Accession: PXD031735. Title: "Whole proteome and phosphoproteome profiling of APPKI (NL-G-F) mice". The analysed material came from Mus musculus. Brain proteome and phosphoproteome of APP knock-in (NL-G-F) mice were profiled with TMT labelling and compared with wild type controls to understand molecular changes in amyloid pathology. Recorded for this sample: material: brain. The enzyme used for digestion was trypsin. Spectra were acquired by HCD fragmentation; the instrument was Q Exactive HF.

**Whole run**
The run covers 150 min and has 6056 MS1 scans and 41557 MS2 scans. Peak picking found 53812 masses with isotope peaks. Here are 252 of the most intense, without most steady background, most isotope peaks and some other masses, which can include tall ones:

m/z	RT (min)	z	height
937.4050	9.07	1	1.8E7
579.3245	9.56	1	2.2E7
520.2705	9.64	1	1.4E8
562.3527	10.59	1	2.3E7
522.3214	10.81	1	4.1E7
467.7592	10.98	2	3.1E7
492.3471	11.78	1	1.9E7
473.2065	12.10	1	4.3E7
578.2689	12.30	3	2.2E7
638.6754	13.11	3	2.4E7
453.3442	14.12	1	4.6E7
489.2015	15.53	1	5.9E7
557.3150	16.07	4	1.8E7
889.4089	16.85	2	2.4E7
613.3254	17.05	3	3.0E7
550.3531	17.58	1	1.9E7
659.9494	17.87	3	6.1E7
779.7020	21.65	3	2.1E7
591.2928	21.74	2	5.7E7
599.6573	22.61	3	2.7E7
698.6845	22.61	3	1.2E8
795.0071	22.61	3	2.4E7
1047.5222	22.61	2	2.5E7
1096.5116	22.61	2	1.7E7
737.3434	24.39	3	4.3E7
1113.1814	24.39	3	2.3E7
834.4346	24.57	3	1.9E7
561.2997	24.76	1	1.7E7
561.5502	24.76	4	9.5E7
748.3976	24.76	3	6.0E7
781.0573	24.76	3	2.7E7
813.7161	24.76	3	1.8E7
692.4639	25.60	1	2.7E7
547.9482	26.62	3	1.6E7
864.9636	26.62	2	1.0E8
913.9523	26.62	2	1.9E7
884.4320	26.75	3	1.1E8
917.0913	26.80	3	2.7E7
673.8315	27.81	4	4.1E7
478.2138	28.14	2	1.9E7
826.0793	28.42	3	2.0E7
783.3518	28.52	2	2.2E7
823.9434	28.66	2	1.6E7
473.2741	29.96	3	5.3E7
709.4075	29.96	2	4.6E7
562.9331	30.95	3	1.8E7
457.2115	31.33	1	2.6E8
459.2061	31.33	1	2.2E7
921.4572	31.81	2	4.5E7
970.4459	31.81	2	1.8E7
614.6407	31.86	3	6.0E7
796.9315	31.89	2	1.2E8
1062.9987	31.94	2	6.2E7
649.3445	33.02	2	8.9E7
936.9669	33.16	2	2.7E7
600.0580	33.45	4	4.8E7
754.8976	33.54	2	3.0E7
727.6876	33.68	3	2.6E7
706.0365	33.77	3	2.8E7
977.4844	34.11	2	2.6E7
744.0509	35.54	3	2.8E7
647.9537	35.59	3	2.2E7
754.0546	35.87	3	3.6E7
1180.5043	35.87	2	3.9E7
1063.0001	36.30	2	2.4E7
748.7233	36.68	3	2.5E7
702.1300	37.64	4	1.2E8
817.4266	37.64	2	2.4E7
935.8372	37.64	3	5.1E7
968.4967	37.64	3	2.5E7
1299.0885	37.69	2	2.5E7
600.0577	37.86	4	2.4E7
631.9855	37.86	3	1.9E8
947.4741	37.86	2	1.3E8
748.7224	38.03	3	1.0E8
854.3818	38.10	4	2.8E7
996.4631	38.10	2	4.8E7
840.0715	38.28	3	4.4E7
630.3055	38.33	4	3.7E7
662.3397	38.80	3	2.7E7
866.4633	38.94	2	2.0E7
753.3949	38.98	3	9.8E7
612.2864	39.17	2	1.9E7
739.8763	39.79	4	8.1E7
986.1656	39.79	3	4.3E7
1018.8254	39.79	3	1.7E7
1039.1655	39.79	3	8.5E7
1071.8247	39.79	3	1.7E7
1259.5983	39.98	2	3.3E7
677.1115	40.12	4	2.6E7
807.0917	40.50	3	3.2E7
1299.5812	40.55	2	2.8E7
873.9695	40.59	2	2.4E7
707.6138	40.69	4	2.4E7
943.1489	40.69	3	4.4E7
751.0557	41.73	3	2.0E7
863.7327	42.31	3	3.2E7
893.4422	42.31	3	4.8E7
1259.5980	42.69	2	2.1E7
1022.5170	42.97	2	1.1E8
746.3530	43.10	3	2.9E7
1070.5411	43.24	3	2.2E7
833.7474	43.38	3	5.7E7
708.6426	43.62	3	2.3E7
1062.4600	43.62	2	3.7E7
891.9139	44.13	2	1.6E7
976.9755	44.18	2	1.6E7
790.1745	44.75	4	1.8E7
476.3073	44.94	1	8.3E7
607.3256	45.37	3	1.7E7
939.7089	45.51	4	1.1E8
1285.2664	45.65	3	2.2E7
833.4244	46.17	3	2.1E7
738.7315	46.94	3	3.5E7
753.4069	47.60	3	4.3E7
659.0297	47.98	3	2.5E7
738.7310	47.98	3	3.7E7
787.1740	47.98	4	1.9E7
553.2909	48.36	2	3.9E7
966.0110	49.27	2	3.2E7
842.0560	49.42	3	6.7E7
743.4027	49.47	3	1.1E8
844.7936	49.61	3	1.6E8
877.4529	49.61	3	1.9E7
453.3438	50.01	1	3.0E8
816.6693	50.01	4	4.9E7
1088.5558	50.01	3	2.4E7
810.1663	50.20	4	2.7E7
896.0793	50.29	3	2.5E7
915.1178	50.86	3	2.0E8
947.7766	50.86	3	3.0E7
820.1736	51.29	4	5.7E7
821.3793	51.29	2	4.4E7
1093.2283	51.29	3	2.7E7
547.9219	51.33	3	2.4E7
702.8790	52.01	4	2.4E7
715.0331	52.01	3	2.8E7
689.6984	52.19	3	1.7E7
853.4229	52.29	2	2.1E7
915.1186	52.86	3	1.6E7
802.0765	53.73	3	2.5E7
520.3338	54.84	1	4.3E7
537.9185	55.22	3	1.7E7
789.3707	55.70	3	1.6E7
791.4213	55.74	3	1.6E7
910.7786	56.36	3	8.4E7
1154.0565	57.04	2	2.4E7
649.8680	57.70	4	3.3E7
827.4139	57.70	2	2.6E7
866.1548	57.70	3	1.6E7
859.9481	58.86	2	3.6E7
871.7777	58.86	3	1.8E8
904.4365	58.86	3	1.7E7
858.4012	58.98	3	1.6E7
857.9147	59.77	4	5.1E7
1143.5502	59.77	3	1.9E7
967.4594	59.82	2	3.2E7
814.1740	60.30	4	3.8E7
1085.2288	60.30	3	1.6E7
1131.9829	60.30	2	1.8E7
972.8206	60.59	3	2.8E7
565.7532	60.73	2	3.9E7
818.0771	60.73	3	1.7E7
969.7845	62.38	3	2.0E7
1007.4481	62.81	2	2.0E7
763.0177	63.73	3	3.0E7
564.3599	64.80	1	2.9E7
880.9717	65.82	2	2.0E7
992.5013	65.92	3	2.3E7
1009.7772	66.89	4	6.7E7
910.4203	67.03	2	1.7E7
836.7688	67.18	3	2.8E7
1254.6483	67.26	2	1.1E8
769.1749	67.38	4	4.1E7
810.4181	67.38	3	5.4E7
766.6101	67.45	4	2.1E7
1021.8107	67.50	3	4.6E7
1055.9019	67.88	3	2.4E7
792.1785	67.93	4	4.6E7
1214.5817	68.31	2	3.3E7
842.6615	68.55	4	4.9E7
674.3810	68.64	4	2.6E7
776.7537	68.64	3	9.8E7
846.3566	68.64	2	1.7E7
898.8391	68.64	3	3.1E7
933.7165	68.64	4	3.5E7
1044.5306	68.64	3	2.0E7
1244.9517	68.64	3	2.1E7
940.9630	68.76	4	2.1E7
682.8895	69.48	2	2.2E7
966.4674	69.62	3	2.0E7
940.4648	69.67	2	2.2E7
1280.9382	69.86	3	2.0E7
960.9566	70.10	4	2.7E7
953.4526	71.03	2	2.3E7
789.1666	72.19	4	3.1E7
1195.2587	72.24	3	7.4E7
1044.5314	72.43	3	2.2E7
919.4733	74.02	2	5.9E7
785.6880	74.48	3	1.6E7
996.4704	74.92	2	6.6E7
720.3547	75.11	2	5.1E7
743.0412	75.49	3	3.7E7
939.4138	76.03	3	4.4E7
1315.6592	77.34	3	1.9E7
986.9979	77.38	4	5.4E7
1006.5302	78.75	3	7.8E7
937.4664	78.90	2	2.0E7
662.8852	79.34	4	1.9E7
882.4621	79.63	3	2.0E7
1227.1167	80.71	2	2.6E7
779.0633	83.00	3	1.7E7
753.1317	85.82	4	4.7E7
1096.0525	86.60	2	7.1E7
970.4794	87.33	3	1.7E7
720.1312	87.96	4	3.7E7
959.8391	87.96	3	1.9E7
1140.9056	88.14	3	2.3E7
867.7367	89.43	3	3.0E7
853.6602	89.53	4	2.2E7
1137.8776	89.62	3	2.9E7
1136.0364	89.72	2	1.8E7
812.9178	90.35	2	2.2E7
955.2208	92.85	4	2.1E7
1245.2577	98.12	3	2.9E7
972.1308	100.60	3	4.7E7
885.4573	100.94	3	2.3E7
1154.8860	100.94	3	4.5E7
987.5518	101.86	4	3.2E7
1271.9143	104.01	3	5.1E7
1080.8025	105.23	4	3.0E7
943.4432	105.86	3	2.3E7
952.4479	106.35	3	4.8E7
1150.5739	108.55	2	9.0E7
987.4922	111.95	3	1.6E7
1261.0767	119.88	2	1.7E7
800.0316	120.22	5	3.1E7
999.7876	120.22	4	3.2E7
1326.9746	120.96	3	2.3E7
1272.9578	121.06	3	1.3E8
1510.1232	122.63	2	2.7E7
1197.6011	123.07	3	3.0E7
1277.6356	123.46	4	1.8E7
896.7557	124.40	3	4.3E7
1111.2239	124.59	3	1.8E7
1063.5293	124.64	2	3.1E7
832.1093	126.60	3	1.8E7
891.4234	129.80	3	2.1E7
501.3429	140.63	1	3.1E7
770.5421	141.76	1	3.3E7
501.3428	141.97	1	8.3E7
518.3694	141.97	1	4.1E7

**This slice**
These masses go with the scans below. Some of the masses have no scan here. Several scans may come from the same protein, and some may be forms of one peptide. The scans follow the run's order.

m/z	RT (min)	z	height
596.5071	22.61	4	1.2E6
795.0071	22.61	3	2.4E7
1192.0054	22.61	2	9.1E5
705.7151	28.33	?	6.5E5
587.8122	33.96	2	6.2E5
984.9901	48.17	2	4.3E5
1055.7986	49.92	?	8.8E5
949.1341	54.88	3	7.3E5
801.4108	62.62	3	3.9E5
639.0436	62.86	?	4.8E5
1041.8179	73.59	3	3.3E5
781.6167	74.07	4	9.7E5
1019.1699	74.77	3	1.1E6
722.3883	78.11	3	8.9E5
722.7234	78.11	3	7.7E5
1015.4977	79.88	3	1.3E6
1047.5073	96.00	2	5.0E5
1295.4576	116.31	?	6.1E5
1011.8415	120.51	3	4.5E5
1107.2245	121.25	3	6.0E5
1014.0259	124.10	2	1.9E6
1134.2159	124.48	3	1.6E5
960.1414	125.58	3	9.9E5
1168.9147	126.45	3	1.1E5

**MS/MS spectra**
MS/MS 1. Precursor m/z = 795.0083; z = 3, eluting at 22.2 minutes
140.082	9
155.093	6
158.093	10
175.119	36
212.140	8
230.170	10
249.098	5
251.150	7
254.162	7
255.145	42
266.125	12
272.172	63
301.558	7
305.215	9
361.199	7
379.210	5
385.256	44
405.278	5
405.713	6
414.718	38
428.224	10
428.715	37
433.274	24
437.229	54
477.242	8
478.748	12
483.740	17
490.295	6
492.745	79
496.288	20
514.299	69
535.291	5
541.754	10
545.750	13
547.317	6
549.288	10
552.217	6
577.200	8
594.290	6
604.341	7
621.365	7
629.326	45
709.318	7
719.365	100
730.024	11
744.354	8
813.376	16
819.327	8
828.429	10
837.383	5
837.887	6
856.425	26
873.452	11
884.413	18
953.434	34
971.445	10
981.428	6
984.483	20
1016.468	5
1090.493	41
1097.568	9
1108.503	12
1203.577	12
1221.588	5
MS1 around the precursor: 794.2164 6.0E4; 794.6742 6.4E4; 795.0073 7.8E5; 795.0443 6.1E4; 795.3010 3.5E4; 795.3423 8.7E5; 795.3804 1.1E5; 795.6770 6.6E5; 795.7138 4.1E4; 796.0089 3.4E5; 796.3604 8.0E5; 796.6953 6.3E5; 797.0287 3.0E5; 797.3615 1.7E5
Annotation: 175.119 y1 | 272.172 y2 | 385.256 y3 | 514.299 y4 | 629.326 y5 | 744.354 y6 | 433.274 b1 | 490.295 b2 | 547.317 b3 | 604.341 b4 | 719.365 b5 | 856.425 b6 | 428.715 b6(2+) | 984.483 b7 | 492.745 b7(2+) | 1097.568 b8 | 549.288 b8(2+) | 158.093 y1-NH3 | 254.162 y2-H2O | 255.145 y2-NH3 | 496.288 y4-H2O | 813.376 y7-H3PO4 | 884.413 y8-H3PO4 | 483.740 b7-H2O(2+) | 405.278 a1 | 828.429 a6 | 251.150 internal IH | 266.125 internal HQ | 379.210 internal HQI | 305.215 whole tag
Shortlist:
1) [TMTpro]-QGGGDHQIHS[Phospho]AS[Phospho]DDEIPR, 99%

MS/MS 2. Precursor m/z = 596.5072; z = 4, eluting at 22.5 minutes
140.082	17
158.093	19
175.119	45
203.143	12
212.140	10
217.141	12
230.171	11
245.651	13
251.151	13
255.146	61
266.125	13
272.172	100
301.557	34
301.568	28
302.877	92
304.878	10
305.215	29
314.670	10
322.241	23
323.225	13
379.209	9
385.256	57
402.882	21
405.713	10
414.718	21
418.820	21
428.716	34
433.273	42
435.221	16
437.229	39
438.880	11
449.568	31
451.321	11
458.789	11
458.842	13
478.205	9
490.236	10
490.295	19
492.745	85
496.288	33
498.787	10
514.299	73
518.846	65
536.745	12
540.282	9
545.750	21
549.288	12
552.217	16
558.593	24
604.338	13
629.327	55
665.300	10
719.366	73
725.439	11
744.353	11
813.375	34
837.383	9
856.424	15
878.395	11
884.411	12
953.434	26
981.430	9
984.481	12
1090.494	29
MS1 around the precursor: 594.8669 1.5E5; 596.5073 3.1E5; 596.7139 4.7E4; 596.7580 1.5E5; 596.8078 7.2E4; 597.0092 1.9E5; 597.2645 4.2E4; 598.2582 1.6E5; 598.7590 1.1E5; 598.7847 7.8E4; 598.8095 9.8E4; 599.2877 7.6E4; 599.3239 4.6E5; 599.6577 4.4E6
Same neutral mass as scan 1, at another charge and at about the same time. Recurring here: that scan's b7(2+), b8(2+), y1, y2, y3, y4, y5 and y6.
Annotation: 175.119 y1 | 272.172 y2 | 385.256 y3 | 514.299 y4 | 629.327 y5 | 744.353 y6 | 433.273 b1 | 490.295 b2 | 604.338 b4 | 719.366 b5 | 856.424 b6 | 428.716 b6(2+) | 984.481 b7 | 492.745 b7(2+) | 549.288 b8(2+) | 158.093 y1-NH3 | 255.146 y2-NH3 | 496.288 y4-H2O | 813.375 y7-H3PO4 | 884.411 y8-H3PO4 | 540.282 b8-H2O(2+) | 251.151 internal IH | 266.125 internal HQ | 379.209 internal HQI | 305.215 whole tag
Shortlist:
1) [TMTpro]-QGGGDHQIHS[Phospho]AS[Phospho]DDEIPR, 99%

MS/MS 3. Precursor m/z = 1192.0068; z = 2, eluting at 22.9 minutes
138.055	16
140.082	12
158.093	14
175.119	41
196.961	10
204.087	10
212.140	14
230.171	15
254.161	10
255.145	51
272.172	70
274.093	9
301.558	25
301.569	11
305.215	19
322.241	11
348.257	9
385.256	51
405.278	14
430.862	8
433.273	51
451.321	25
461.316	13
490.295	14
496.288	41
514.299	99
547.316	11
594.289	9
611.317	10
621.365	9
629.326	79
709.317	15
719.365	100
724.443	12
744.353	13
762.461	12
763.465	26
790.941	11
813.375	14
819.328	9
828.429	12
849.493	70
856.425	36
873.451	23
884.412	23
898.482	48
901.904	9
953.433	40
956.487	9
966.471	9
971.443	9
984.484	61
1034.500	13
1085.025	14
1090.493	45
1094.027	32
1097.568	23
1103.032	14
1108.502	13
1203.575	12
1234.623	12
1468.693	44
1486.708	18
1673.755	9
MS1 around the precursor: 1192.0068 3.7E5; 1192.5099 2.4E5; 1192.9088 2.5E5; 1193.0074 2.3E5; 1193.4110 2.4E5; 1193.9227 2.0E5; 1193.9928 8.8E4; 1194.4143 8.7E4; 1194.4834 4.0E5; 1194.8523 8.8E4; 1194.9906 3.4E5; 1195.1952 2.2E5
Same neutral mass as scan 2, in a different charge state and at about the same time. Shared peaks include that scan's b6, b7, y1, y2, y3, y4, y5 and y6.
Annotation: 175.119 y1 | 272.172 y2 | 385.256 y3 | 514.299 y4 | 629.326 y5 | 744.353 y6 | 433.273 b1 | 490.295 b2 | 547.316 b3 | 719.365 b5 | 856.425 b6 | 984.484 b7 | 1097.568 b8 | 1234.623 b9 | 158.093 y1-NH3 | 254.161 y2-H2O | 255.145 y2-NH3 | 496.288 y4-H2O | 611.317 y5-H2O | 813.375 y7-H3PO4 | 884.412 y8-H3PO4 | 966.471 b7-H2O | 405.278 a1 | 828.429 a6 | 956.487 a7 | 305.215 whole tag
Shortlist:
1) [TMTpro]-QGGGDHQIHS[Phospho]AS[Phospho]DDEIPR, 99%

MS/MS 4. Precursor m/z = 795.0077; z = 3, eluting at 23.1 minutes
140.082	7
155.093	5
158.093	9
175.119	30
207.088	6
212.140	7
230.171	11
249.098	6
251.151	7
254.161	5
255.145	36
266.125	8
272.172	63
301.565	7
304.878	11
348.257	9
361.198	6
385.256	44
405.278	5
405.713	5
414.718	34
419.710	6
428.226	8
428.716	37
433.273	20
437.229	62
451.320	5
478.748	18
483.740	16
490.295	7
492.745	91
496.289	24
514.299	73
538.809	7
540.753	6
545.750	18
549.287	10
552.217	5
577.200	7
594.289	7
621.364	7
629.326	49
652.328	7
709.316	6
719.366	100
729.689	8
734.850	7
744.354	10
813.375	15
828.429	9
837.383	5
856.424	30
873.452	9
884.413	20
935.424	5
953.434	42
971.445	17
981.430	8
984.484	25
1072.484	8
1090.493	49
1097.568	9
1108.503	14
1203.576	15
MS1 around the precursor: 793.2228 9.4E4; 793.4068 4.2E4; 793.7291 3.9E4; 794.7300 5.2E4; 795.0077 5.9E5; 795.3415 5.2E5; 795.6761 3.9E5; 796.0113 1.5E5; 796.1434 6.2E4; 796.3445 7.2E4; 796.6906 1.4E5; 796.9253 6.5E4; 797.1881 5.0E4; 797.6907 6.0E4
Same neutral mass as scan 2, in a different charge state. The peaks in common include scan 2's b7(2+), b8(2+), y1, y2, y3, y4, y5 and y6.
Annotation: 175.119 y1 | 272.172 y2 | 385.256 y3 | 514.299 y4 | 629.326 y5 | 744.354 y6 | 433.273 b1 | 490.295 b2 | 719.366 b5 | 856.424 b6 | 428.716 b6(2+) | 984.484 b7 | 492.745 b7(2+) | 1097.568 b8 | 549.287 b8(2+) | 158.093 y1-NH3 | 254.161 y2-H2O | 255.145 y2-NH3 | 496.289 y4-H2O | 813.375 y7-H3PO4 | 884.413 y8-H3PO4 | 419.710 b6-H2O(2+) | 483.740 b7-H2O(2+) | 652.328 b10-H3PO4(2+) | 405.278 a1 | 828.429 a6 | 251.151 internal IH | 266.125 internal HQ
Shortlist:
1) [TMTpro]-QGGGDHQIHS[Phospho]AS[Phospho]DDEIPR, 99%

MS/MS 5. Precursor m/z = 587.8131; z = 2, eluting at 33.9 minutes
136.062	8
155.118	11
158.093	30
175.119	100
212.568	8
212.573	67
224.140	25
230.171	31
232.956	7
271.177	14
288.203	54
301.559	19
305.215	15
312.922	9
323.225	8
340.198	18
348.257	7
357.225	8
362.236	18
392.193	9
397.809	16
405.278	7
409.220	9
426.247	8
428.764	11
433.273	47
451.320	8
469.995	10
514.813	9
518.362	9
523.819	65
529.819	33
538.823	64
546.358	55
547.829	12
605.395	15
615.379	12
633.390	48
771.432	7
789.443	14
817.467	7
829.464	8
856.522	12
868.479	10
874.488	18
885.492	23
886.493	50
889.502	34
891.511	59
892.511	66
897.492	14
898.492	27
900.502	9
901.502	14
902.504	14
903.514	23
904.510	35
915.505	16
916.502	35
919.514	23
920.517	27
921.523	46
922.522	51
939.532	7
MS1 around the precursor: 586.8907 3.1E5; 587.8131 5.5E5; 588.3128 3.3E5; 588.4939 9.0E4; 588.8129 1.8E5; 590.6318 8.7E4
Annotation: 175.119 y1 | 288.203 y2 | 362.236 b1 | 433.273 b2 | 546.358 b3 | 633.390 b4 | 158.093 y1-NH3 | 271.177 y2-NH3 | 357.225 y3-H3PO4 | 615.379 b4-H2O | 789.443 b6-H3PO4 | 405.278 a2 | 518.362 a3 | 605.395 a4 | 538.823 precursor-H3PO4(2+) | 305.215 whole tag
Shortlist:
1) [TMTpro]-GALSSS[Phospho]LR, 95%

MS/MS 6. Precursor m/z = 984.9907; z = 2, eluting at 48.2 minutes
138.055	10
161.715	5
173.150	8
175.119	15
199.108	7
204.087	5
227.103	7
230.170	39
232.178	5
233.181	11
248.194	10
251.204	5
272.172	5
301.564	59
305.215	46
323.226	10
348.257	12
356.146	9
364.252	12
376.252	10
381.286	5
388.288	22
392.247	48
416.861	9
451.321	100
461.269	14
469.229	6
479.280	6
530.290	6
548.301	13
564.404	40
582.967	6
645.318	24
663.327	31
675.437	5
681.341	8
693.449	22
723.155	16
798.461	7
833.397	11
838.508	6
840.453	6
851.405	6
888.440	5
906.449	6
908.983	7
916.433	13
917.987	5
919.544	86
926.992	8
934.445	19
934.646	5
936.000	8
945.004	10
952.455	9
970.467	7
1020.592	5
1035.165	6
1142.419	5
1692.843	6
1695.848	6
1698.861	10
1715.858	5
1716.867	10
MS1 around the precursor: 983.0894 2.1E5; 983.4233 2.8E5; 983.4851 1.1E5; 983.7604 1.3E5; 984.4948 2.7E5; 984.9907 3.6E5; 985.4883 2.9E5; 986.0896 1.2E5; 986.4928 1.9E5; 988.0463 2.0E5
Annotation: 451.321 y1 | 564.404 y2 | 693.449 y3 | 919.544 y5 | 1020.592 y6 | 392.247 b1 | 479.280 b2 | 681.341 b4 | 675.437 y3-H2O | 461.269 b2-H2O | 548.301 b3-H2O | 663.327 b4-H2O | 851.405 b6-H3PO4 | 952.455 b7-H3PO4 | 364.252 a1 | 936.000 precursor-H3PO4(2+) | 199.108 internal TP | 227.103 internal PE | 356.146 internal PEE | 469.229 internal PEEL | 305.215 whole tag
Shortlist:
1) [TMTpro]-SSSDT[Phospho]STPEELK[TMTpro], 45%
2) [TMTpro]-SSSDTS[Phospho]TPEELK[TMTpro], 30%
3) [TMTpro]-SSS[Phospho]DTSTPEELK[TMTpro], 15%
Localization is not certain.

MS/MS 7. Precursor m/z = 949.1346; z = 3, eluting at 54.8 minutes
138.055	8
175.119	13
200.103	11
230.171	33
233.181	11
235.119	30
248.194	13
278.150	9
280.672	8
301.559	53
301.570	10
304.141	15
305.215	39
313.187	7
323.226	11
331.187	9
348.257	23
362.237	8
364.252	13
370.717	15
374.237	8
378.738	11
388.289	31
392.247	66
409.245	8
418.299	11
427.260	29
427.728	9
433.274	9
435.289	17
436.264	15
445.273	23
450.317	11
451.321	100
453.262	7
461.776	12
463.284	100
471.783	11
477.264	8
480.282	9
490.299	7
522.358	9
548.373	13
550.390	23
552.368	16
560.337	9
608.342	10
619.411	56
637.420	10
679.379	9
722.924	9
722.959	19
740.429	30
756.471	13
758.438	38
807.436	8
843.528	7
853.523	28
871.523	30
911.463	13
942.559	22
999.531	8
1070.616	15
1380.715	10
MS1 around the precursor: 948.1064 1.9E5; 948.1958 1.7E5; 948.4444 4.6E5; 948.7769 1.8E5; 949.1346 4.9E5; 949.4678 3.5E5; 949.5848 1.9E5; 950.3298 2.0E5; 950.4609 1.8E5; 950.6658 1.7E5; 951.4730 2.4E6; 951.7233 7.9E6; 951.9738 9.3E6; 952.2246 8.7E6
Annotation: 451.321 y1 | 550.390 y2 | 427.728 y4(2+) | 392.247 b1 | 463.284 b2 | 560.337 b3 | 758.438 b5 | 871.523 b6 | 942.559 b7 | 1070.616 b8 | 619.411 y3-H3PO4 | 756.471 y4-H3PO4 | 378.738 y4-H3PO4(2+) | 445.273 b2-H2O | 740.429 b5-H2O | 364.252 a1 | 435.289 a2 | 843.528 a6 | 200.103 internal AQ | 235.119 internal PH | 313.187 internal LAQ | 409.245 internal PPTL | 480.282 internal PPTLA | 608.342 internal PPTLAQ | 305.215 whole tag
Shortlist:
1) [TMTpro]-SAPPTLAQAQGSQGES[Phospho]PHS[Phospho]VK[TMTpro], 90%
2) [TMTpro]-SAPPTLAQAQGS[Phospho]QGESPHS[Phospho]VK[TMTpro], 10%
Localization is not certain.

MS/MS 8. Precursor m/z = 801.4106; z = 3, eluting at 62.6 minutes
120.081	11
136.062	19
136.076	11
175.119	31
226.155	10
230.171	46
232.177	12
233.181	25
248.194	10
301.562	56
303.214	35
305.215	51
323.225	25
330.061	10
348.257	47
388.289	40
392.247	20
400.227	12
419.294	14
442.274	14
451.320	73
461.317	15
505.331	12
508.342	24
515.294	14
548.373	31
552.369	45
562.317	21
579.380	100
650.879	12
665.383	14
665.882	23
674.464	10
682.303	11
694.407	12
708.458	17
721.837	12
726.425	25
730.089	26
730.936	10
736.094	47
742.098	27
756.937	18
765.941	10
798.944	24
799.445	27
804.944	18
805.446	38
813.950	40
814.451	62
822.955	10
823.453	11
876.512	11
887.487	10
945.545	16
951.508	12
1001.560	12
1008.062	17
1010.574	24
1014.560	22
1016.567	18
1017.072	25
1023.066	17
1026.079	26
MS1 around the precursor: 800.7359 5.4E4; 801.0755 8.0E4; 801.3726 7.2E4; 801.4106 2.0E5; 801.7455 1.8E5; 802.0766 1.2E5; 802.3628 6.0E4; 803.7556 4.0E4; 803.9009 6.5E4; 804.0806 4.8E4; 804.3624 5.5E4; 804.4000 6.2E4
Annotation: 451.320 y1 | 508.342 y2 | 579.380 y3 | 694.407 y4 | 461.317 b1 | 876.512 y6-H3PO4 | 945.545 b7-H3PO4 | 665.383 b10-H3PO4(2+) | 305.215 whole tag | 665.882 b10-H3PO4(2+) 13C
Shortlist:
1) [TMTpro]-RGALS[Phospho]SSLRDLS[Phospho]DAGK[TMTpro] selected as M+1, 50%
2) [TMTpro]-RGALSS[Phospho]SLRDLS[Phospho]DAGK[TMTpro] selected as M+1, 20%
3) [TMTpro]-RGALSSS[Phospho]LRDLS[Phospho]DAGK[TMTpro] selected as M+1, 20%
Localization is not certain.

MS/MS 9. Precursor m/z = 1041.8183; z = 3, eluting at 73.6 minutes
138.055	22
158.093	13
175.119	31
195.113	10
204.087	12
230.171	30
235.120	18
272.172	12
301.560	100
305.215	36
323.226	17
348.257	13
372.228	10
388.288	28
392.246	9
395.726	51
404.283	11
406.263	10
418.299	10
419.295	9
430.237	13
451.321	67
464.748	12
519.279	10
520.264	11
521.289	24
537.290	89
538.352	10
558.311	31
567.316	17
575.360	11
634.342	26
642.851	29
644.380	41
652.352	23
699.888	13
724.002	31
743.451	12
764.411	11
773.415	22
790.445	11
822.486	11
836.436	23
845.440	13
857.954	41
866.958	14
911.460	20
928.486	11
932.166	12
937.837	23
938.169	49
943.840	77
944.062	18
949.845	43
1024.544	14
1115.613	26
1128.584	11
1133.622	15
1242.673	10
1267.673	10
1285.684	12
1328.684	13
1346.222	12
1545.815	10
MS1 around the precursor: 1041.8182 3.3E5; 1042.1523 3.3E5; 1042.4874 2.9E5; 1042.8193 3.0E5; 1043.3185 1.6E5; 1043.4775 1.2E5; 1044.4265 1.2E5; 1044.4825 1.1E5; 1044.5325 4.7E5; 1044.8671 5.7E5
Annotation: 175.119 y1 | 537.290 y4 | 790.445 y6 | 395.726 y6(2+) | 575.360 b2 | 158.093 y1-NH3 | 519.279 y4-H2O | 520.264 y4-NH3 | 773.415 y6-NH3 | 430.237 y7-H3PO4(2+) | 644.380 b3-H3PO4 | 743.451 b4-H3PO4 | 372.228 b4-H3PO4(2+) | 1115.613 b8-H3PO4 | 558.311 b8-H3PO4(2+) | 652.352 b10-H3PO4(2+) | 1545.815 b12-H3PO4 | 845.440 b14-H3PO4(2+) | 305.215 whole tag
Shortlist:
1) [TMTpro]-RNS[Phospho]VGSLDSTIEGSVIS[Phospho]S[Phospho]PRPHQR, 30%
2) [TMTpro]-RNS[Phospho]VGSLDSTIEGS[Phospho]VISS[Phospho]PRPHQR, 10%
3) [TMTpro]-RNSVGSLDS[Phospho]TIEGSVIS[Phospho]S[Phospho]PRPHQR, 10%
4) [TMTpro]-RNSVGSLDST[Phospho]IEGSVIS[Phospho]S[Phospho]PRPHQR, 10%
Localization is not certain.

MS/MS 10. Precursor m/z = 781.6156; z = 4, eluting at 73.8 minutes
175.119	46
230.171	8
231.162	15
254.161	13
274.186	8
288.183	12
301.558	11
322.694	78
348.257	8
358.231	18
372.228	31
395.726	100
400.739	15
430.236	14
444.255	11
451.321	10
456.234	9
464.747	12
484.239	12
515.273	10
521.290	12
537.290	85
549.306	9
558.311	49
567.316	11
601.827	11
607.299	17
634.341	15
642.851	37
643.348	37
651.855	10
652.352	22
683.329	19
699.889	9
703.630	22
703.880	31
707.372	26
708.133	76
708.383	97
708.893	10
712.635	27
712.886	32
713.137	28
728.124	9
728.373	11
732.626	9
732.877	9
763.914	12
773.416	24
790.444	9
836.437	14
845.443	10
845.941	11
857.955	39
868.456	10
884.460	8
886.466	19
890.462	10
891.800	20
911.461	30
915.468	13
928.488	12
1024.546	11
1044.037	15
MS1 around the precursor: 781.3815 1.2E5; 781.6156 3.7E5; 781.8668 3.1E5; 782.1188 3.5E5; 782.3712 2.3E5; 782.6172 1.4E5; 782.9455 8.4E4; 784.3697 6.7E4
Annotation: 175.119 y1 | 537.290 y4 | 790.444 y6 | 395.726 y6(2+) | 231.162 b1(2+) | 288.183 b2(2+) | 607.299 b8(2+) | 773.416 y6-NH3 | 430.236 y7-H3PO4(2+) | 322.694 b3-H3PO4(2+) | 372.228 b4-H3PO4(2+) | 400.739 b5-H3PO4(2+) | 444.255 b6-H3PO4(2+) | 484.239 b6-H2O(2+) | 558.311 b8-H3PO4(2+) | 601.827 b9-H3PO4(2+) | 652.352 b10-H3PO4(2+) | 708.893 b11-H3PO4(2+) | 845.443 b14-H3PO4(2+) | 845.941 b14-H3PO4(2+) 13C
Shortlist:
1) [TMTpro]-RNS[Phospho]VGSLDSTIEGSVIS[Phospho]S[Phospho]PRPHQR, 60%
2) [TMTpro]-RNS[Phospho]VGSLDST[Phospho]IEGSVISS[Phospho]PRPHQR, 15%
3) [TMTpro]-RNS[Phospho]VGSLDSTIEGS[Phospho]VISS[Phospho]PRPHQR, 10%
4) [TMTpro]-RNS[Phospho]VGSLDS[Phospho]TIEGSVISS[Phospho]PRPHQR, 10%
Localization is not certain.

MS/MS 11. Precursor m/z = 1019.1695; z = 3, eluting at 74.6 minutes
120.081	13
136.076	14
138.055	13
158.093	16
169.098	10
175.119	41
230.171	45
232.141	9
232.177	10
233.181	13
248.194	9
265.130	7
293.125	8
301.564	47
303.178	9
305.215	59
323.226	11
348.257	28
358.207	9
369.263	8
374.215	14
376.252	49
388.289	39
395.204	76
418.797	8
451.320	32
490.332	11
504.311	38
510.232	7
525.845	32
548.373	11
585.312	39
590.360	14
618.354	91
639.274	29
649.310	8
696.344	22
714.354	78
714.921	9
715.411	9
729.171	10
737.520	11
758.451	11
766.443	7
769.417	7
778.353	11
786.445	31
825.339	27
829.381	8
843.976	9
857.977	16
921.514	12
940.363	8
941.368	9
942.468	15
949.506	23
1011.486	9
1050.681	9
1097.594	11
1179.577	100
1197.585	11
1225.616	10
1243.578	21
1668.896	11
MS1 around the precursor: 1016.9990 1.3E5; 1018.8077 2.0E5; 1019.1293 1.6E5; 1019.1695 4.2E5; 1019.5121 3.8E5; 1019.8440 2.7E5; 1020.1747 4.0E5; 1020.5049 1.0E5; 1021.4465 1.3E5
Annotation: 175.119 y1 | 303.178 y3 | 374.215 y4 | 649.310 y7 | 778.353 y8 | 376.252 b1 | 504.311 b2 | 618.354 b3 | 715.411 b4 | 786.445 b5 | 949.506 b6 | 1225.616 b8 | 857.977 b10(2+) | 158.093 y1-NH3 | 585.312 y7-CH4SO | 714.354 y8-CH4SO | 829.381 y9-CH4SO | 942.468 y10-CH4SO | 1243.578 y13-H3PO4 | 769.417 b5-NH3 | 348.257 a1 | 590.360 a3 | 758.451 a5 | 921.514 a6 | 766.443 internal FEGK[TMTpro] | 120.081 F immonium | 136.076 Y immonium | 305.215 whole tag
Shortlist:
1) [TMTpro]-AQNPAYFEGK[TMTpro]PAS[Phospho]LDEGAM[Oxidation]AGAR, 99%

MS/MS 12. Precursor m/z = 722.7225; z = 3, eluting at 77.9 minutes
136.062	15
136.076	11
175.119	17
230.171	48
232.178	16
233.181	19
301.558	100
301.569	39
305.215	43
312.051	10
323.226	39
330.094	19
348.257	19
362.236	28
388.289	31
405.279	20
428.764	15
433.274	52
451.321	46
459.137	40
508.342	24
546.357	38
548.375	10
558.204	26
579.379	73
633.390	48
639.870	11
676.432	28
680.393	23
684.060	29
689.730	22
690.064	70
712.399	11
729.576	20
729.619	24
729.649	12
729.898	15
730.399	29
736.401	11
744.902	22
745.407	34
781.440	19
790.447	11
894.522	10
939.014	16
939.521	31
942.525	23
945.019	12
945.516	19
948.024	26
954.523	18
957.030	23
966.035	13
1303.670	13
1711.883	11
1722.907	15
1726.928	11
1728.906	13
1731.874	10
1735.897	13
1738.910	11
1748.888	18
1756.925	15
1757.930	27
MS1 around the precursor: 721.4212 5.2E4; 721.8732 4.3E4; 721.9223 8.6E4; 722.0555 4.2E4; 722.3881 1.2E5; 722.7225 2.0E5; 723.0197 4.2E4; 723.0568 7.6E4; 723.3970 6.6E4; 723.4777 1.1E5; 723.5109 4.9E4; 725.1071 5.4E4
Annotation: 451.321 y1 | 508.342 y2 | 579.379 y3 | 781.440 y5 | 894.522 y6 | 639.870 y9(2+) | 362.236 b1 | 433.274 b2 | 546.357 b3 | 633.390 b4 | 744.902 b12-H3PO4(2+) | 405.279 a2 | 689.730 precursor-H3PO4(3+) | 305.215 whole tag | 690.064 precursor-H3PO4(3+) 13C | 745.407 b12-H3PO4(2+) 13C
Shortlist:
1) [TMTpro]-GALSSS[Phospho]LRDLSDAGK[TMTpro] selected as M+1, 55%
2) [TMTpro]-GALSS[Phospho]SLRDLSDAGK[TMTpro] selected as M+1, 40%
Localization is not certain.

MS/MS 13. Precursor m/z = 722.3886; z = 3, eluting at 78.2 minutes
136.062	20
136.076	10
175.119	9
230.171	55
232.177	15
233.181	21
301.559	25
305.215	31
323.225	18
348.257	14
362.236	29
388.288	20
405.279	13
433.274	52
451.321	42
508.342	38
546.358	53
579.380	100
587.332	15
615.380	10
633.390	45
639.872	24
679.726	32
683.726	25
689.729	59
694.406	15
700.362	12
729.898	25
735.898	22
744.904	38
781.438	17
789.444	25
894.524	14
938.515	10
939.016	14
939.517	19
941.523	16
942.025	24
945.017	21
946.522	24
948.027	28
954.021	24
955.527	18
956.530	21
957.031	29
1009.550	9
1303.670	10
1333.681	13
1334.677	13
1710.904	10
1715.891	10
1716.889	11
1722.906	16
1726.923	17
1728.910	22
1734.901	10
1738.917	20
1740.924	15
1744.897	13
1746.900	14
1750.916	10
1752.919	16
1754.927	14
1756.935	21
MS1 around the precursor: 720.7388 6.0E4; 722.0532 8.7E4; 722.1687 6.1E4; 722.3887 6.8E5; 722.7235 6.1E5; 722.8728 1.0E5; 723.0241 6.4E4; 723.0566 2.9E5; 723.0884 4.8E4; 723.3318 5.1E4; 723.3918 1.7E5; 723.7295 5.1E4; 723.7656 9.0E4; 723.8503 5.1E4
Against scan 5, the neutral mass is about 990.53 Da heavier. The peaks in common include scan 5's b1, b2, b3 and b4.
Annotation: 451.321 y1 | 508.342 y2 | 579.380 y3 | 694.406 y4 | 781.438 y5 | 894.524 y6 | 1009.550 y7 | 639.872 y9(2+) | 362.236 b1 | 433.274 b2 | 546.358 b3 | 633.390 b4 | 615.380 b4-H2O | 789.444 b6-H3PO4 | 587.332 b9-H3PO4(2+) | 744.904 b12-H3PO4(2+) | 405.279 a2 | 689.729 precursor-H3PO4(3+) | 305.215 whole tag
Shortlist:
1) [TMTpro]-GALSSS[Phospho]LRDLSDAGK[TMTpro], 80%
2) [TMTpro]-GALSS[Phospho]SLRDLSDAGK[TMTpro], 15%
Localization is not certain.

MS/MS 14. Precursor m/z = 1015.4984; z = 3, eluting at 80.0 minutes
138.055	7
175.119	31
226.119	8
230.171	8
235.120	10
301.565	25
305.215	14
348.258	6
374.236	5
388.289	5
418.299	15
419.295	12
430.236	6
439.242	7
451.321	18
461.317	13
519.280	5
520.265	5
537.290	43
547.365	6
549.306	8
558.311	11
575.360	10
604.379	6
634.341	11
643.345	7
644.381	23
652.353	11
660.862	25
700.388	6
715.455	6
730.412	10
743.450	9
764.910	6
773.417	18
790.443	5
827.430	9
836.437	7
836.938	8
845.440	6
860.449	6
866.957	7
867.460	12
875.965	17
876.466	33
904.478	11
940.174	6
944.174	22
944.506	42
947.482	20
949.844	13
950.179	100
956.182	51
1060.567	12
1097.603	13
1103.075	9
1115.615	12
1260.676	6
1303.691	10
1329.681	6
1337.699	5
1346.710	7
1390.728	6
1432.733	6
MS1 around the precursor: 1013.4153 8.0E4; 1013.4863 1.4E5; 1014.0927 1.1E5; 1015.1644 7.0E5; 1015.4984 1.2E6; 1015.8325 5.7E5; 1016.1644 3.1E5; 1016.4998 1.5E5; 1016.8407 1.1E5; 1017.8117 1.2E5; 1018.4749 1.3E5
Annotation: 175.119 y1 | 537.290 y4 | 790.443 y6 | 439.242 y7(2+) | 660.862 y12(2+) | 461.317 b1 | 575.360 b2 | 519.280 y4-H2O | 520.265 y4-NH3 | 773.417 y6-NH3 | 860.449 y7-NH3 | 430.236 y7-H2O(2+) | 947.482 y8-NH3 | 1060.567 y9-NH3 | 1303.691 y12-NH3 | 652.353 y12-NH3(2+) | 1432.733 y13-NH3 | 866.957 y16-H3PO4(2+) | 644.381 b3-H3PO4 | 743.450 b4-H3PO4 | 1115.615 b8-H3PO4 | 558.311 b8-H3PO4(2+) | 547.365 a2 | 305.215 whole tag | 867.460 y16-H3PO4(2+) 13C
Shortlist:
1) [TMTpro]-RNS[Phospho]VGSLDS[Phospho]TIEGSVISSPRPHQR selected as M+1, 45%
2) [TMTpro]-RNS[Phospho]VGSLDST[Phospho]IEGSVISSPRPHQR selected as M+1, 25%
3) [TMTpro]-RNSVGS[Phospho]LDS[Phospho]TIEGSVISSPRPHQR selected as M+1, 10%
4) [TMTpro]-RNSVGS[Phospho]LDST[Phospho]IEGSVISSPRPHQR selected as M+1, 5%
Localization is not certain.

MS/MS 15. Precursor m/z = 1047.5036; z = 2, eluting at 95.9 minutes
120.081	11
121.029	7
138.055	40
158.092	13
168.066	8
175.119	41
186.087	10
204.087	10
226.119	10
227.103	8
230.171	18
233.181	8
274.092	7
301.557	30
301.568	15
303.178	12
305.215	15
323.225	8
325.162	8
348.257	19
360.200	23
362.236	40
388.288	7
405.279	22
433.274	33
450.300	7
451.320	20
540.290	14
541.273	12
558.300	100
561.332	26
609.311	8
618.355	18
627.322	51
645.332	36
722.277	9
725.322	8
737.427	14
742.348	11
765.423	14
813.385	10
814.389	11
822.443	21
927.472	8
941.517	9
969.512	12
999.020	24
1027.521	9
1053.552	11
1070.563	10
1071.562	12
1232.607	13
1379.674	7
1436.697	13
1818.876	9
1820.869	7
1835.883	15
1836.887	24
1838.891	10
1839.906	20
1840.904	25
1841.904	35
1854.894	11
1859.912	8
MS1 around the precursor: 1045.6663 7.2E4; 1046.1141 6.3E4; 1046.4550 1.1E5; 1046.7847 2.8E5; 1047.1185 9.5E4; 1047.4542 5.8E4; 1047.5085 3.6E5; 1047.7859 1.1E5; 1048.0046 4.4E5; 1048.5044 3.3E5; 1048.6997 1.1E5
Annotation: 175.119 y1 | 303.178 y2 | 360.200 y3 | 558.300 y5 | 362.236 b1 | 433.274 b2 | 561.332 b3 | 618.355 b4 | 765.423 b5 | 822.443 b6 | 969.512 b7 | 1070.563 b8 | 158.092 y1-NH3 | 540.290 y5-H2O | 541.273 y5-NH3 | 627.322 y6-H3PO4 | 742.348 y7-H3PO4 | 813.385 y8-H3PO4 | 1027.521 y10-H3PO4 | 405.279 a2 | 737.427 a5 | 941.517 a7 | 186.087 internal QG | 120.081 F immonium | 305.215 whole tag | 1071.562 b8 13C
Shortlist:
1) [TMTpro]-GAQGFGFTIADS[Phospho]PTGQR, 99%

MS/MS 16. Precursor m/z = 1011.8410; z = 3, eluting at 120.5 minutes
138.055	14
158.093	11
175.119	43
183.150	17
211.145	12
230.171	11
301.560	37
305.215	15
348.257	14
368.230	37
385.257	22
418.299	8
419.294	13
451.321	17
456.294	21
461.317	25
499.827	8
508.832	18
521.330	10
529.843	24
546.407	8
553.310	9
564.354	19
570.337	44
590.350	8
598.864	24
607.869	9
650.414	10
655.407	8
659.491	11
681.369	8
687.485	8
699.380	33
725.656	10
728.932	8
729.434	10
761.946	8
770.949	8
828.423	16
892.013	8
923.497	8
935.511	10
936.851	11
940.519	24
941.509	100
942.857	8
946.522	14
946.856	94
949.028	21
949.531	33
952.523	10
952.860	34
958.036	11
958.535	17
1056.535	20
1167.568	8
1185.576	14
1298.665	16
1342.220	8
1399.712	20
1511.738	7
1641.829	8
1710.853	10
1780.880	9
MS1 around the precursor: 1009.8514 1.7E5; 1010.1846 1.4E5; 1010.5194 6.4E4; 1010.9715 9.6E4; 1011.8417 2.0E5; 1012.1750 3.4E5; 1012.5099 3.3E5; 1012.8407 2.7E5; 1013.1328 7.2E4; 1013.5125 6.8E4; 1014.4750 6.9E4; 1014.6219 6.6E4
Annotation: 175.119 y1 | 385.257 y3 | 456.294 y4 | 570.337 y5 | 699.380 y6 | 828.423 y7 | 941.509 y8 | 1056.535 y9 | 1185.576 y10 | 1298.665 y11 | 461.317 b1 | 687.485 b3 | 529.843 b6(2+) | 158.093 y1-NH3 | 368.230 y3-NH3 | 553.310 y5-NH3 | 681.369 y6-H2O | 923.497 y8-H2O | 1167.568 y10-H2O | 1710.853 y15-H3PO4 | 521.330 b6-NH3(2+) | 564.354 b7-H3PO4(2+) | 607.869 b8-H3PO4(2+) | 728.932 b10-H3PO4(2+) | 546.407 a2 | 659.491 a3 | 183.150 internal PL-CO | 211.145 internal PL | 305.215 whole tag | 729.434 b10-H3PO4(2+) 13C
Shortlist:
1) [TMTpro]-RLISQRS[Phospho]SLET[Phospho]LEDIEENAPLR, 80%
2) [TMTpro]-RLISQRS[Phospho]S[Phospho]LETLEDIEENAPLR, 15%
Localization is not certain.

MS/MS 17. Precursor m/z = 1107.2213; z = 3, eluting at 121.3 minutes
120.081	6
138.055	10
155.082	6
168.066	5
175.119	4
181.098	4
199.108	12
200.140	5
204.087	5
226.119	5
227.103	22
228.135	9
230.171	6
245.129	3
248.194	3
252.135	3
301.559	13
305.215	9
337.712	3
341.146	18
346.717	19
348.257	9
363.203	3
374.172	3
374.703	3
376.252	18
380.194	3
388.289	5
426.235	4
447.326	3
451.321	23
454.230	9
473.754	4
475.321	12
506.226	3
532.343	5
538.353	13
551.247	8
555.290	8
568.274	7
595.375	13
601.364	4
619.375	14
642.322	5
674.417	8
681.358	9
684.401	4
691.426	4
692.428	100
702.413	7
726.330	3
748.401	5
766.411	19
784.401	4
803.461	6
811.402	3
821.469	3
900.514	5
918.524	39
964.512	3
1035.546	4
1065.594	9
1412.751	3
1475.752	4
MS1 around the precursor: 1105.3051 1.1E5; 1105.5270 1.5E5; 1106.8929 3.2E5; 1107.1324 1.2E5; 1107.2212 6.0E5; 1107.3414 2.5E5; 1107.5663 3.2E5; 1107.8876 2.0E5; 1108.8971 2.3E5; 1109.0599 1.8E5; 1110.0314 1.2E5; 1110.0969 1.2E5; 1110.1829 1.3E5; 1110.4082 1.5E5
Annotation: 451.321 y1 | 538.353 y2 | 595.375 y3 | 692.428 y4 | 346.717 y4(2+) | 821.469 y5 | 918.524 y6 | 1065.594 y7 | 376.252 b1 | 475.321 b2 | 532.343 b3 | 619.375 b4 | 766.411 b5 | 964.512 b7 | 1035.546 b8 | 674.417 y4-H2O | 337.712 y4-H2O(2+) | 803.461 y5-H2O | 900.514 y6-H2O | 601.364 b4-H2O | 702.413 b5-CH4SO | 748.401 b5-H2O | 1475.752 b14-H3PO4 | 348.257 a1 | 447.326 a2 | 155.082 internal PG | 181.098 internal PT-H2O | 199.108 internal PT | 200.140 internal LN-CO | 227.103 internal PE | 228.135 internal LN | 245.129 internal FP | 374.172 internal FPE | 120.081 F immonium | 305.215 whole tag
Shortlist:
1) [TMTpro]-AVGSM[Oxidation]PTAGSAGS[Phospho]VPEN[Deamidated]LNLFPEPGSK[TMTpro], 40%
2) [TMTpro]-AVGSM[Oxidation]PTAGSAGS[Phospho]VPENLN[Deamidated]LFPEPGSK[TMTpro], 30%
3) [TMTpro]-AVGSM[Oxidation]PTAGSAGS[Phospho]VPENLNLFPEPGSK[TMTpro] selected as M+1, 10%
4) [TMTpro]-AVGSM[Oxidation]PTAGS[Phospho]AGSVPENLNLFPEPGSK[TMTpro] selected as M+1, 10%

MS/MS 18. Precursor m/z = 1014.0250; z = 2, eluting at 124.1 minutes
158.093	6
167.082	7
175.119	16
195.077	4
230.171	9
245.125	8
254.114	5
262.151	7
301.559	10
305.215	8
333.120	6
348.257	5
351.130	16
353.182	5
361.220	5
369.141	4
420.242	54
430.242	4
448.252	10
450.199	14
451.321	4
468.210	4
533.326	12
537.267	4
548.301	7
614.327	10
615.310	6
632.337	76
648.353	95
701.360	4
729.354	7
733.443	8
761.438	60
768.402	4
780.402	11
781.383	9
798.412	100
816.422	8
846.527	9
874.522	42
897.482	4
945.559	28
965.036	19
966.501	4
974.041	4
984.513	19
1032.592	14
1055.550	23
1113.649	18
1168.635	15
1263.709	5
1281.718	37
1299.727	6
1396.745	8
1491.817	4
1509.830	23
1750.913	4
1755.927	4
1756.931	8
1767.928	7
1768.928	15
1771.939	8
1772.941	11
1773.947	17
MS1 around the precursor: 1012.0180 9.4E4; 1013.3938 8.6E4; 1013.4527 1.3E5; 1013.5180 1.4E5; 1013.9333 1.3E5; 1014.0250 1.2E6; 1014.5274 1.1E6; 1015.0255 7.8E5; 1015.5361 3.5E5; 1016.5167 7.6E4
Annotation: 175.119 y1 | 262.151 y2 | 361.220 y3 | 448.252 y4 | 632.337 y6 | 420.242 b1 | 533.326 b2 | 648.353 b3 | 761.438 b4 | 874.522 b5 | 945.559 b6 | 1032.592 b7 | 158.093 y1-NH3 | 245.125 y2-NH3 | 430.242 y4-H2O | 614.327 y6-H2O | 615.310 y6-NH3 | 701.360 y7-H3PO4 | 798.412 y8-H3PO4 | 897.482 y9-H3PO4 | 984.513 y10-H3PO4 | 1055.550 y11-H3PO4 | 1168.635 y12-H3PO4 | 1281.718 y13-H3PO4 | 1396.745 y14-H3PO4 | 1509.830 y15-H3PO4 | 1113.649 b8-H2O | 733.443 a4 | 846.527 a5 | 965.036 precursor-H3PO4(2+) | 305.215 whole tag
Shortlist:
1) [TMTpro]-DLDLLASVPS[Phospho]PSSVSR, 99%

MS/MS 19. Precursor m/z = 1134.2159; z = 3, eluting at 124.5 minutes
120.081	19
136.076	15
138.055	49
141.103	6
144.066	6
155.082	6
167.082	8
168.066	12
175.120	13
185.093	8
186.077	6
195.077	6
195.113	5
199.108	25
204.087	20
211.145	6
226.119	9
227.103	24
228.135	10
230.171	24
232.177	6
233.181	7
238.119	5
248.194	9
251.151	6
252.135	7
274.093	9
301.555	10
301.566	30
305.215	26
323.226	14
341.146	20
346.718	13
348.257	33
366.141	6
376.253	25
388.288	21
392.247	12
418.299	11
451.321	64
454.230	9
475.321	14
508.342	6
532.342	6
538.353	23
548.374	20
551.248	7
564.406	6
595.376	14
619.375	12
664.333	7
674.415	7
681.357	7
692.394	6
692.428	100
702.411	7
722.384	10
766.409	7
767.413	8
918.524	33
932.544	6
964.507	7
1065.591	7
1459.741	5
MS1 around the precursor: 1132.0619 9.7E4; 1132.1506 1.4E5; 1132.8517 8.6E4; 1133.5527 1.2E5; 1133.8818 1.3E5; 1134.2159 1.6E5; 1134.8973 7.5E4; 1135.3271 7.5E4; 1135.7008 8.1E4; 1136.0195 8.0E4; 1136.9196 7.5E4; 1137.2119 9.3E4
Annotation: 451.321 y1 | 538.353 y2 | 595.376 y3 | 692.428 y4 | 346.718 y4(2+) | 918.524 y6 | 1065.591 y7 | 376.253 b1 | 475.321 b2 | 532.342 b3 | 619.375 b4 | 766.409 b5 | 964.507 b7 | 674.415 y4-H2O | 702.411 b5-CH4SO | 348.257 a1 | 155.082 internal PG | 199.108 internal PT | 227.103 internal PE | 228.135 internal NL | 341.146 internal PEN | 454.230 internal PENL | 681.357 internal PENLNL | 120.081 F immonium | 305.215 whole tag | 767.413 b5 13C
Shortlist:
1) [TMTpro]-AVGSM[Oxidation]PTAGS[Phospho]AGS[Phospho]VPENLNLFPEPGSK[TMTpro] selected as M+2, 65%
2) [TMTpro]-AVGSM[Oxidation]PT[Phospho]AGS[Phospho]AGSVPENLNLFPEPGSK[TMTpro] selected as M+2, 10%
3) [TMTpro]-AVGSM[Oxidation]PT[Phospho]AGSAGS[Phospho]VPENLNLFPEPGSK[TMTpro] selected as M+2, 5%
Localization is not certain.

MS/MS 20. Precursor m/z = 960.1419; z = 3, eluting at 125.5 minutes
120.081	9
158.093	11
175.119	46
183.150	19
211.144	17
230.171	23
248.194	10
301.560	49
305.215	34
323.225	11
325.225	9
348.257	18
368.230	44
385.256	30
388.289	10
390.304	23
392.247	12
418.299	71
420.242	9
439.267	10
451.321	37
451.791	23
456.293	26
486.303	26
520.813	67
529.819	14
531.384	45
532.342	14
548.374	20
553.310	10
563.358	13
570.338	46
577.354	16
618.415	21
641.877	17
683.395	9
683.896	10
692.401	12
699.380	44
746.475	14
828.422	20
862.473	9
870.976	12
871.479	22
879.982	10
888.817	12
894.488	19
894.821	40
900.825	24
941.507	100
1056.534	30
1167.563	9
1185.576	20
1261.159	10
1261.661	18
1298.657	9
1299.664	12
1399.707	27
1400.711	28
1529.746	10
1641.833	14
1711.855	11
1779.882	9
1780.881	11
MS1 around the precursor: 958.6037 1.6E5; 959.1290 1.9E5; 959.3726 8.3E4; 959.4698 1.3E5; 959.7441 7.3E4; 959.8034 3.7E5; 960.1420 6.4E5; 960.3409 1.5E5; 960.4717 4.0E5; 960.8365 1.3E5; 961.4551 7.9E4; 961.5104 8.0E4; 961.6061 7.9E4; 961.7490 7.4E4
Annotation: 175.119 y1 | 385.256 y3 | 456.293 y4 | 570.338 y5 | 699.380 y6 | 828.422 y7 | 941.507 y8 | 1056.534 y9 | 1185.576 y10 | 1298.657 y11 | 1399.707 y12 | 1641.833 y14 | 418.299 b1 | 531.384 b2 | 618.415 b3 | 746.475 b4 | 451.791 b5(2+) | 158.093 y1-NH3 | 368.230 y3-NH3 | 439.267 y4-NH3 | 553.310 y5-NH3 | 1167.563 y10-H2O | 486.303 b6-H3PO4(2+) | 390.304 a1 | 183.150 internal PL-CO | 211.144 internal PL | 305.215 whole tag | 1299.664 y11 13C | 1400.711 y12 13C
Shortlist:
1) [TMTpro]-LISQRS[Phospho]S[Phospho]LETLEDIEENAPLR selected as M+1, 80%
2) [TMTpro]-LISQRS[Phospho]SLET[Phospho]LEDIEENAPLR selected as M+1, 15%
Localization is not certain.

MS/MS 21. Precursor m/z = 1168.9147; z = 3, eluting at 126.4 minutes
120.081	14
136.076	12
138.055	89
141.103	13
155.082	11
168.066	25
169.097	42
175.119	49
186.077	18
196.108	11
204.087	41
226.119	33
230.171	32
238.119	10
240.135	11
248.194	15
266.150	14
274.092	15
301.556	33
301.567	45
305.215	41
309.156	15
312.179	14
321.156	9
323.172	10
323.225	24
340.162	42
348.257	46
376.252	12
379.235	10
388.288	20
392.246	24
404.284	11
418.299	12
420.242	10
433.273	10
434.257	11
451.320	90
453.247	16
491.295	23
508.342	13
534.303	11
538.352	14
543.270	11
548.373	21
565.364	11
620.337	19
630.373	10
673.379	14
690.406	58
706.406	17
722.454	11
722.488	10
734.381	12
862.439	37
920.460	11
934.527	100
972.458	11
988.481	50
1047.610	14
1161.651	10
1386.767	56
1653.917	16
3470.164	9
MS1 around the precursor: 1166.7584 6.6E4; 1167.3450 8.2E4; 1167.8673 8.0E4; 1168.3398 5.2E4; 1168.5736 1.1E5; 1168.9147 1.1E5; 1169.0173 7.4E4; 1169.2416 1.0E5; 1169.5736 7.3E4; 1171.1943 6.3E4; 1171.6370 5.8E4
Annotation: 175.119 y1 | 312.179 y2 | 690.406 y6 | 934.527 y8 | 1047.610 y9 | 1161.651 y10 | 1386.767 y12 | 1653.917 y15 | 491.295 b1 | 620.337 b2 | 734.381 b3 | 862.439 b4 | 673.379 y6-NH3 | 988.481 b6-H3PO4 | 240.135 internal APA | 266.150 internal PPA | 340.162 internal PQN | 379.235 internal PPAL | 453.247 internal PQNL | 120.081 F immonium | 305.215 whole tag
Shortlist:
1) [TMTpro]-WENQGS[Phospho]PQTS[Phospho]LSAPAVPQNLPFPPALHR selected as M+1, 35%
2) [TMTpro]-WENQGS[Phospho]PQTSLS[Phospho]APAVPQNLPFPPALHR selected as M+1, 30%
3) [TMTpro]-WENQGS[Phospho]PQT[Phospho]SLSAPAVPQNLPFPPALHR selected as M+1, 25%
Localization is not certain.

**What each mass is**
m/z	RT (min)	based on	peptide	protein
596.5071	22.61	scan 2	[TMTpro]-QGGGDHQIHS[Phospho]AS[Phospho]DDEIPR	Btbd8
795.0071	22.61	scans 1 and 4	[TMTpro]-QGGGDHQIHS[Phospho]AS[Phospho]DDEIPR	Btbd8
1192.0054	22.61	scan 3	[TMTpro]-QGGGDHQIHS[Phospho]AS[Phospho]DDEIPR	Btbd8
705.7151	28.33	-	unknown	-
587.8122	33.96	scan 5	[TMTpro]-GALSSS[Phospho]LR	Iqsec2
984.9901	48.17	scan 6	[TMTpro]-SSSDT[Phospho]STPEELK[TMTpro] (site uncertain)	Btbd8
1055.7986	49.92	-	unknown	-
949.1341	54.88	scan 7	[TMTpro]-SAPPTLAQAQGSQGES[Phospho]PHS[Phospho]VK[TMTpro] (site uncertain)	Btbd8
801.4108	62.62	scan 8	[TMTpro]-RGALS[Phospho]SSLRDLS[Phospho]DAGK[TMTpro] selected as M+1 (site uncertain)	Iqsec2
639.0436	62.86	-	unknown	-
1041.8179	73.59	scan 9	[TMTpro]-RNS[Phospho]VGSLDSTIEGSVIS[Phospho]S[Phospho]PRPHQR (only a guess)	Iqsec2, if the peptide is right
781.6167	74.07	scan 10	[TMTpro]-RNS[Phospho]VGSLDSTIEGSVIS[Phospho]S[Phospho]PRPHQR (site uncertain)	Iqsec2
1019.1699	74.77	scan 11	[TMTpro]-AQNPAYFEGK[TMTpro]PAS[Phospho]LDEGAM[Oxidation]AGAR	Iqsec2
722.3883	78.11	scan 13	[TMTpro]-GALSSS[Phospho]LRDLSDAGK[TMTpro] (site uncertain)	Iqsec2
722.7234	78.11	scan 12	[TMTpro]-GALSSS[Phospho]LRDLSDAGK[TMTpro] selected as M+1 (site uncertain)	Iqsec2
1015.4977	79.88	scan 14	[TMTpro]-RNS[Phospho]VGSLDS[Phospho]TIEGSVISSPRPHQR selected as M+1 (site uncertain)	Iqsec2
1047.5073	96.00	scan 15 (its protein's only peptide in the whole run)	[TMTpro]-GAQGFGFTIADS[Phospho]PTGQR	Magi2 (rests on one peptide)
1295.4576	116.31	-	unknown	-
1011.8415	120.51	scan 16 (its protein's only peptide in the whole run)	[TMTpro]-RLISQRS[Phospho]SLET[Phospho]LEDIEENAPLR (site uncertain)	Cables1 (rests on one peptide)
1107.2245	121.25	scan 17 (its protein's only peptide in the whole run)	[TMTpro]-AVGSM[Oxidation]PTAGSAGS[Phospho]VPEN[Deamidated]LNLFPEPGSK[TMTpro] (modification uncertain)	Smap2 (rests on one peptide)
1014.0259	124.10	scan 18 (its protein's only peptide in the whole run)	[TMTpro]-DLDLLASVPS[Phospho]PSSVSR	Smap2 (rests on one peptide)
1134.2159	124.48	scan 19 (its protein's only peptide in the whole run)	[TMTpro]-AVGSM[Oxidation]PTAGS[Phospho]AGS[Phospho]VPENLNLFPEPGSK[TMTpro] selected as M+2 (site uncertain)	Smap2 (rests on one peptide)
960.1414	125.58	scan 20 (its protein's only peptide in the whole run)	[TMTpro]-LISQRS[Phospho]S[Phospho]LETLEDIEENAPLR selected as M+1 (site uncertain)	Cables1 (rests on one peptide)
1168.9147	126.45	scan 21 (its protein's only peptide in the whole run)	[TMTpro]-WENQGS[Phospho]PQTS[Phospho]LSAPAVPQNLPFPPALHR selected as M+1 (site uncertain)	Magi2 (rests on one peptide)

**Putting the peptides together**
- Scans 1, 2, 3, 4, 6 and 7: 3 peptides of BTB/POZ domain-containing protein 8 (Btbd8, D3YUB6). These scans cover residues 837-857, 1260-1271 and 1286-1303 of its 1751 residues.
- Scans 5, 8, 10, 11, 12, 13 and 14: 5 peptides of IQ motif and SEC7 domain-containing protein 2 (Iqsec2, Q5DU25). These scans cover residues 390-412, 1127-1142 and 1146-1169 of its 1478 residues. Scan 9 may belong here too.
- Scans 15 and 21: 2 peptides of Membrane-associated guanylate kinase, WW and PDZ domain-containing protein 2 (Magi2, Q9WVQ1). These scans cover residues 610-626 and 697-724 of its 1275 residues.
- Scans 16 and 20: 2 peptides of CDK5 and ABL1 enzyme substrate 1 (Cables1, Q9ESJ1). These scans cover residues 245-266 of its 568 residues.
- Scans 17, 18 and 19: 2 peptides of Stromal membrane-associated protein 2 (Smap2, Q7TN29). These scans cover residues 210-225 and 227-253 of its 428 residues.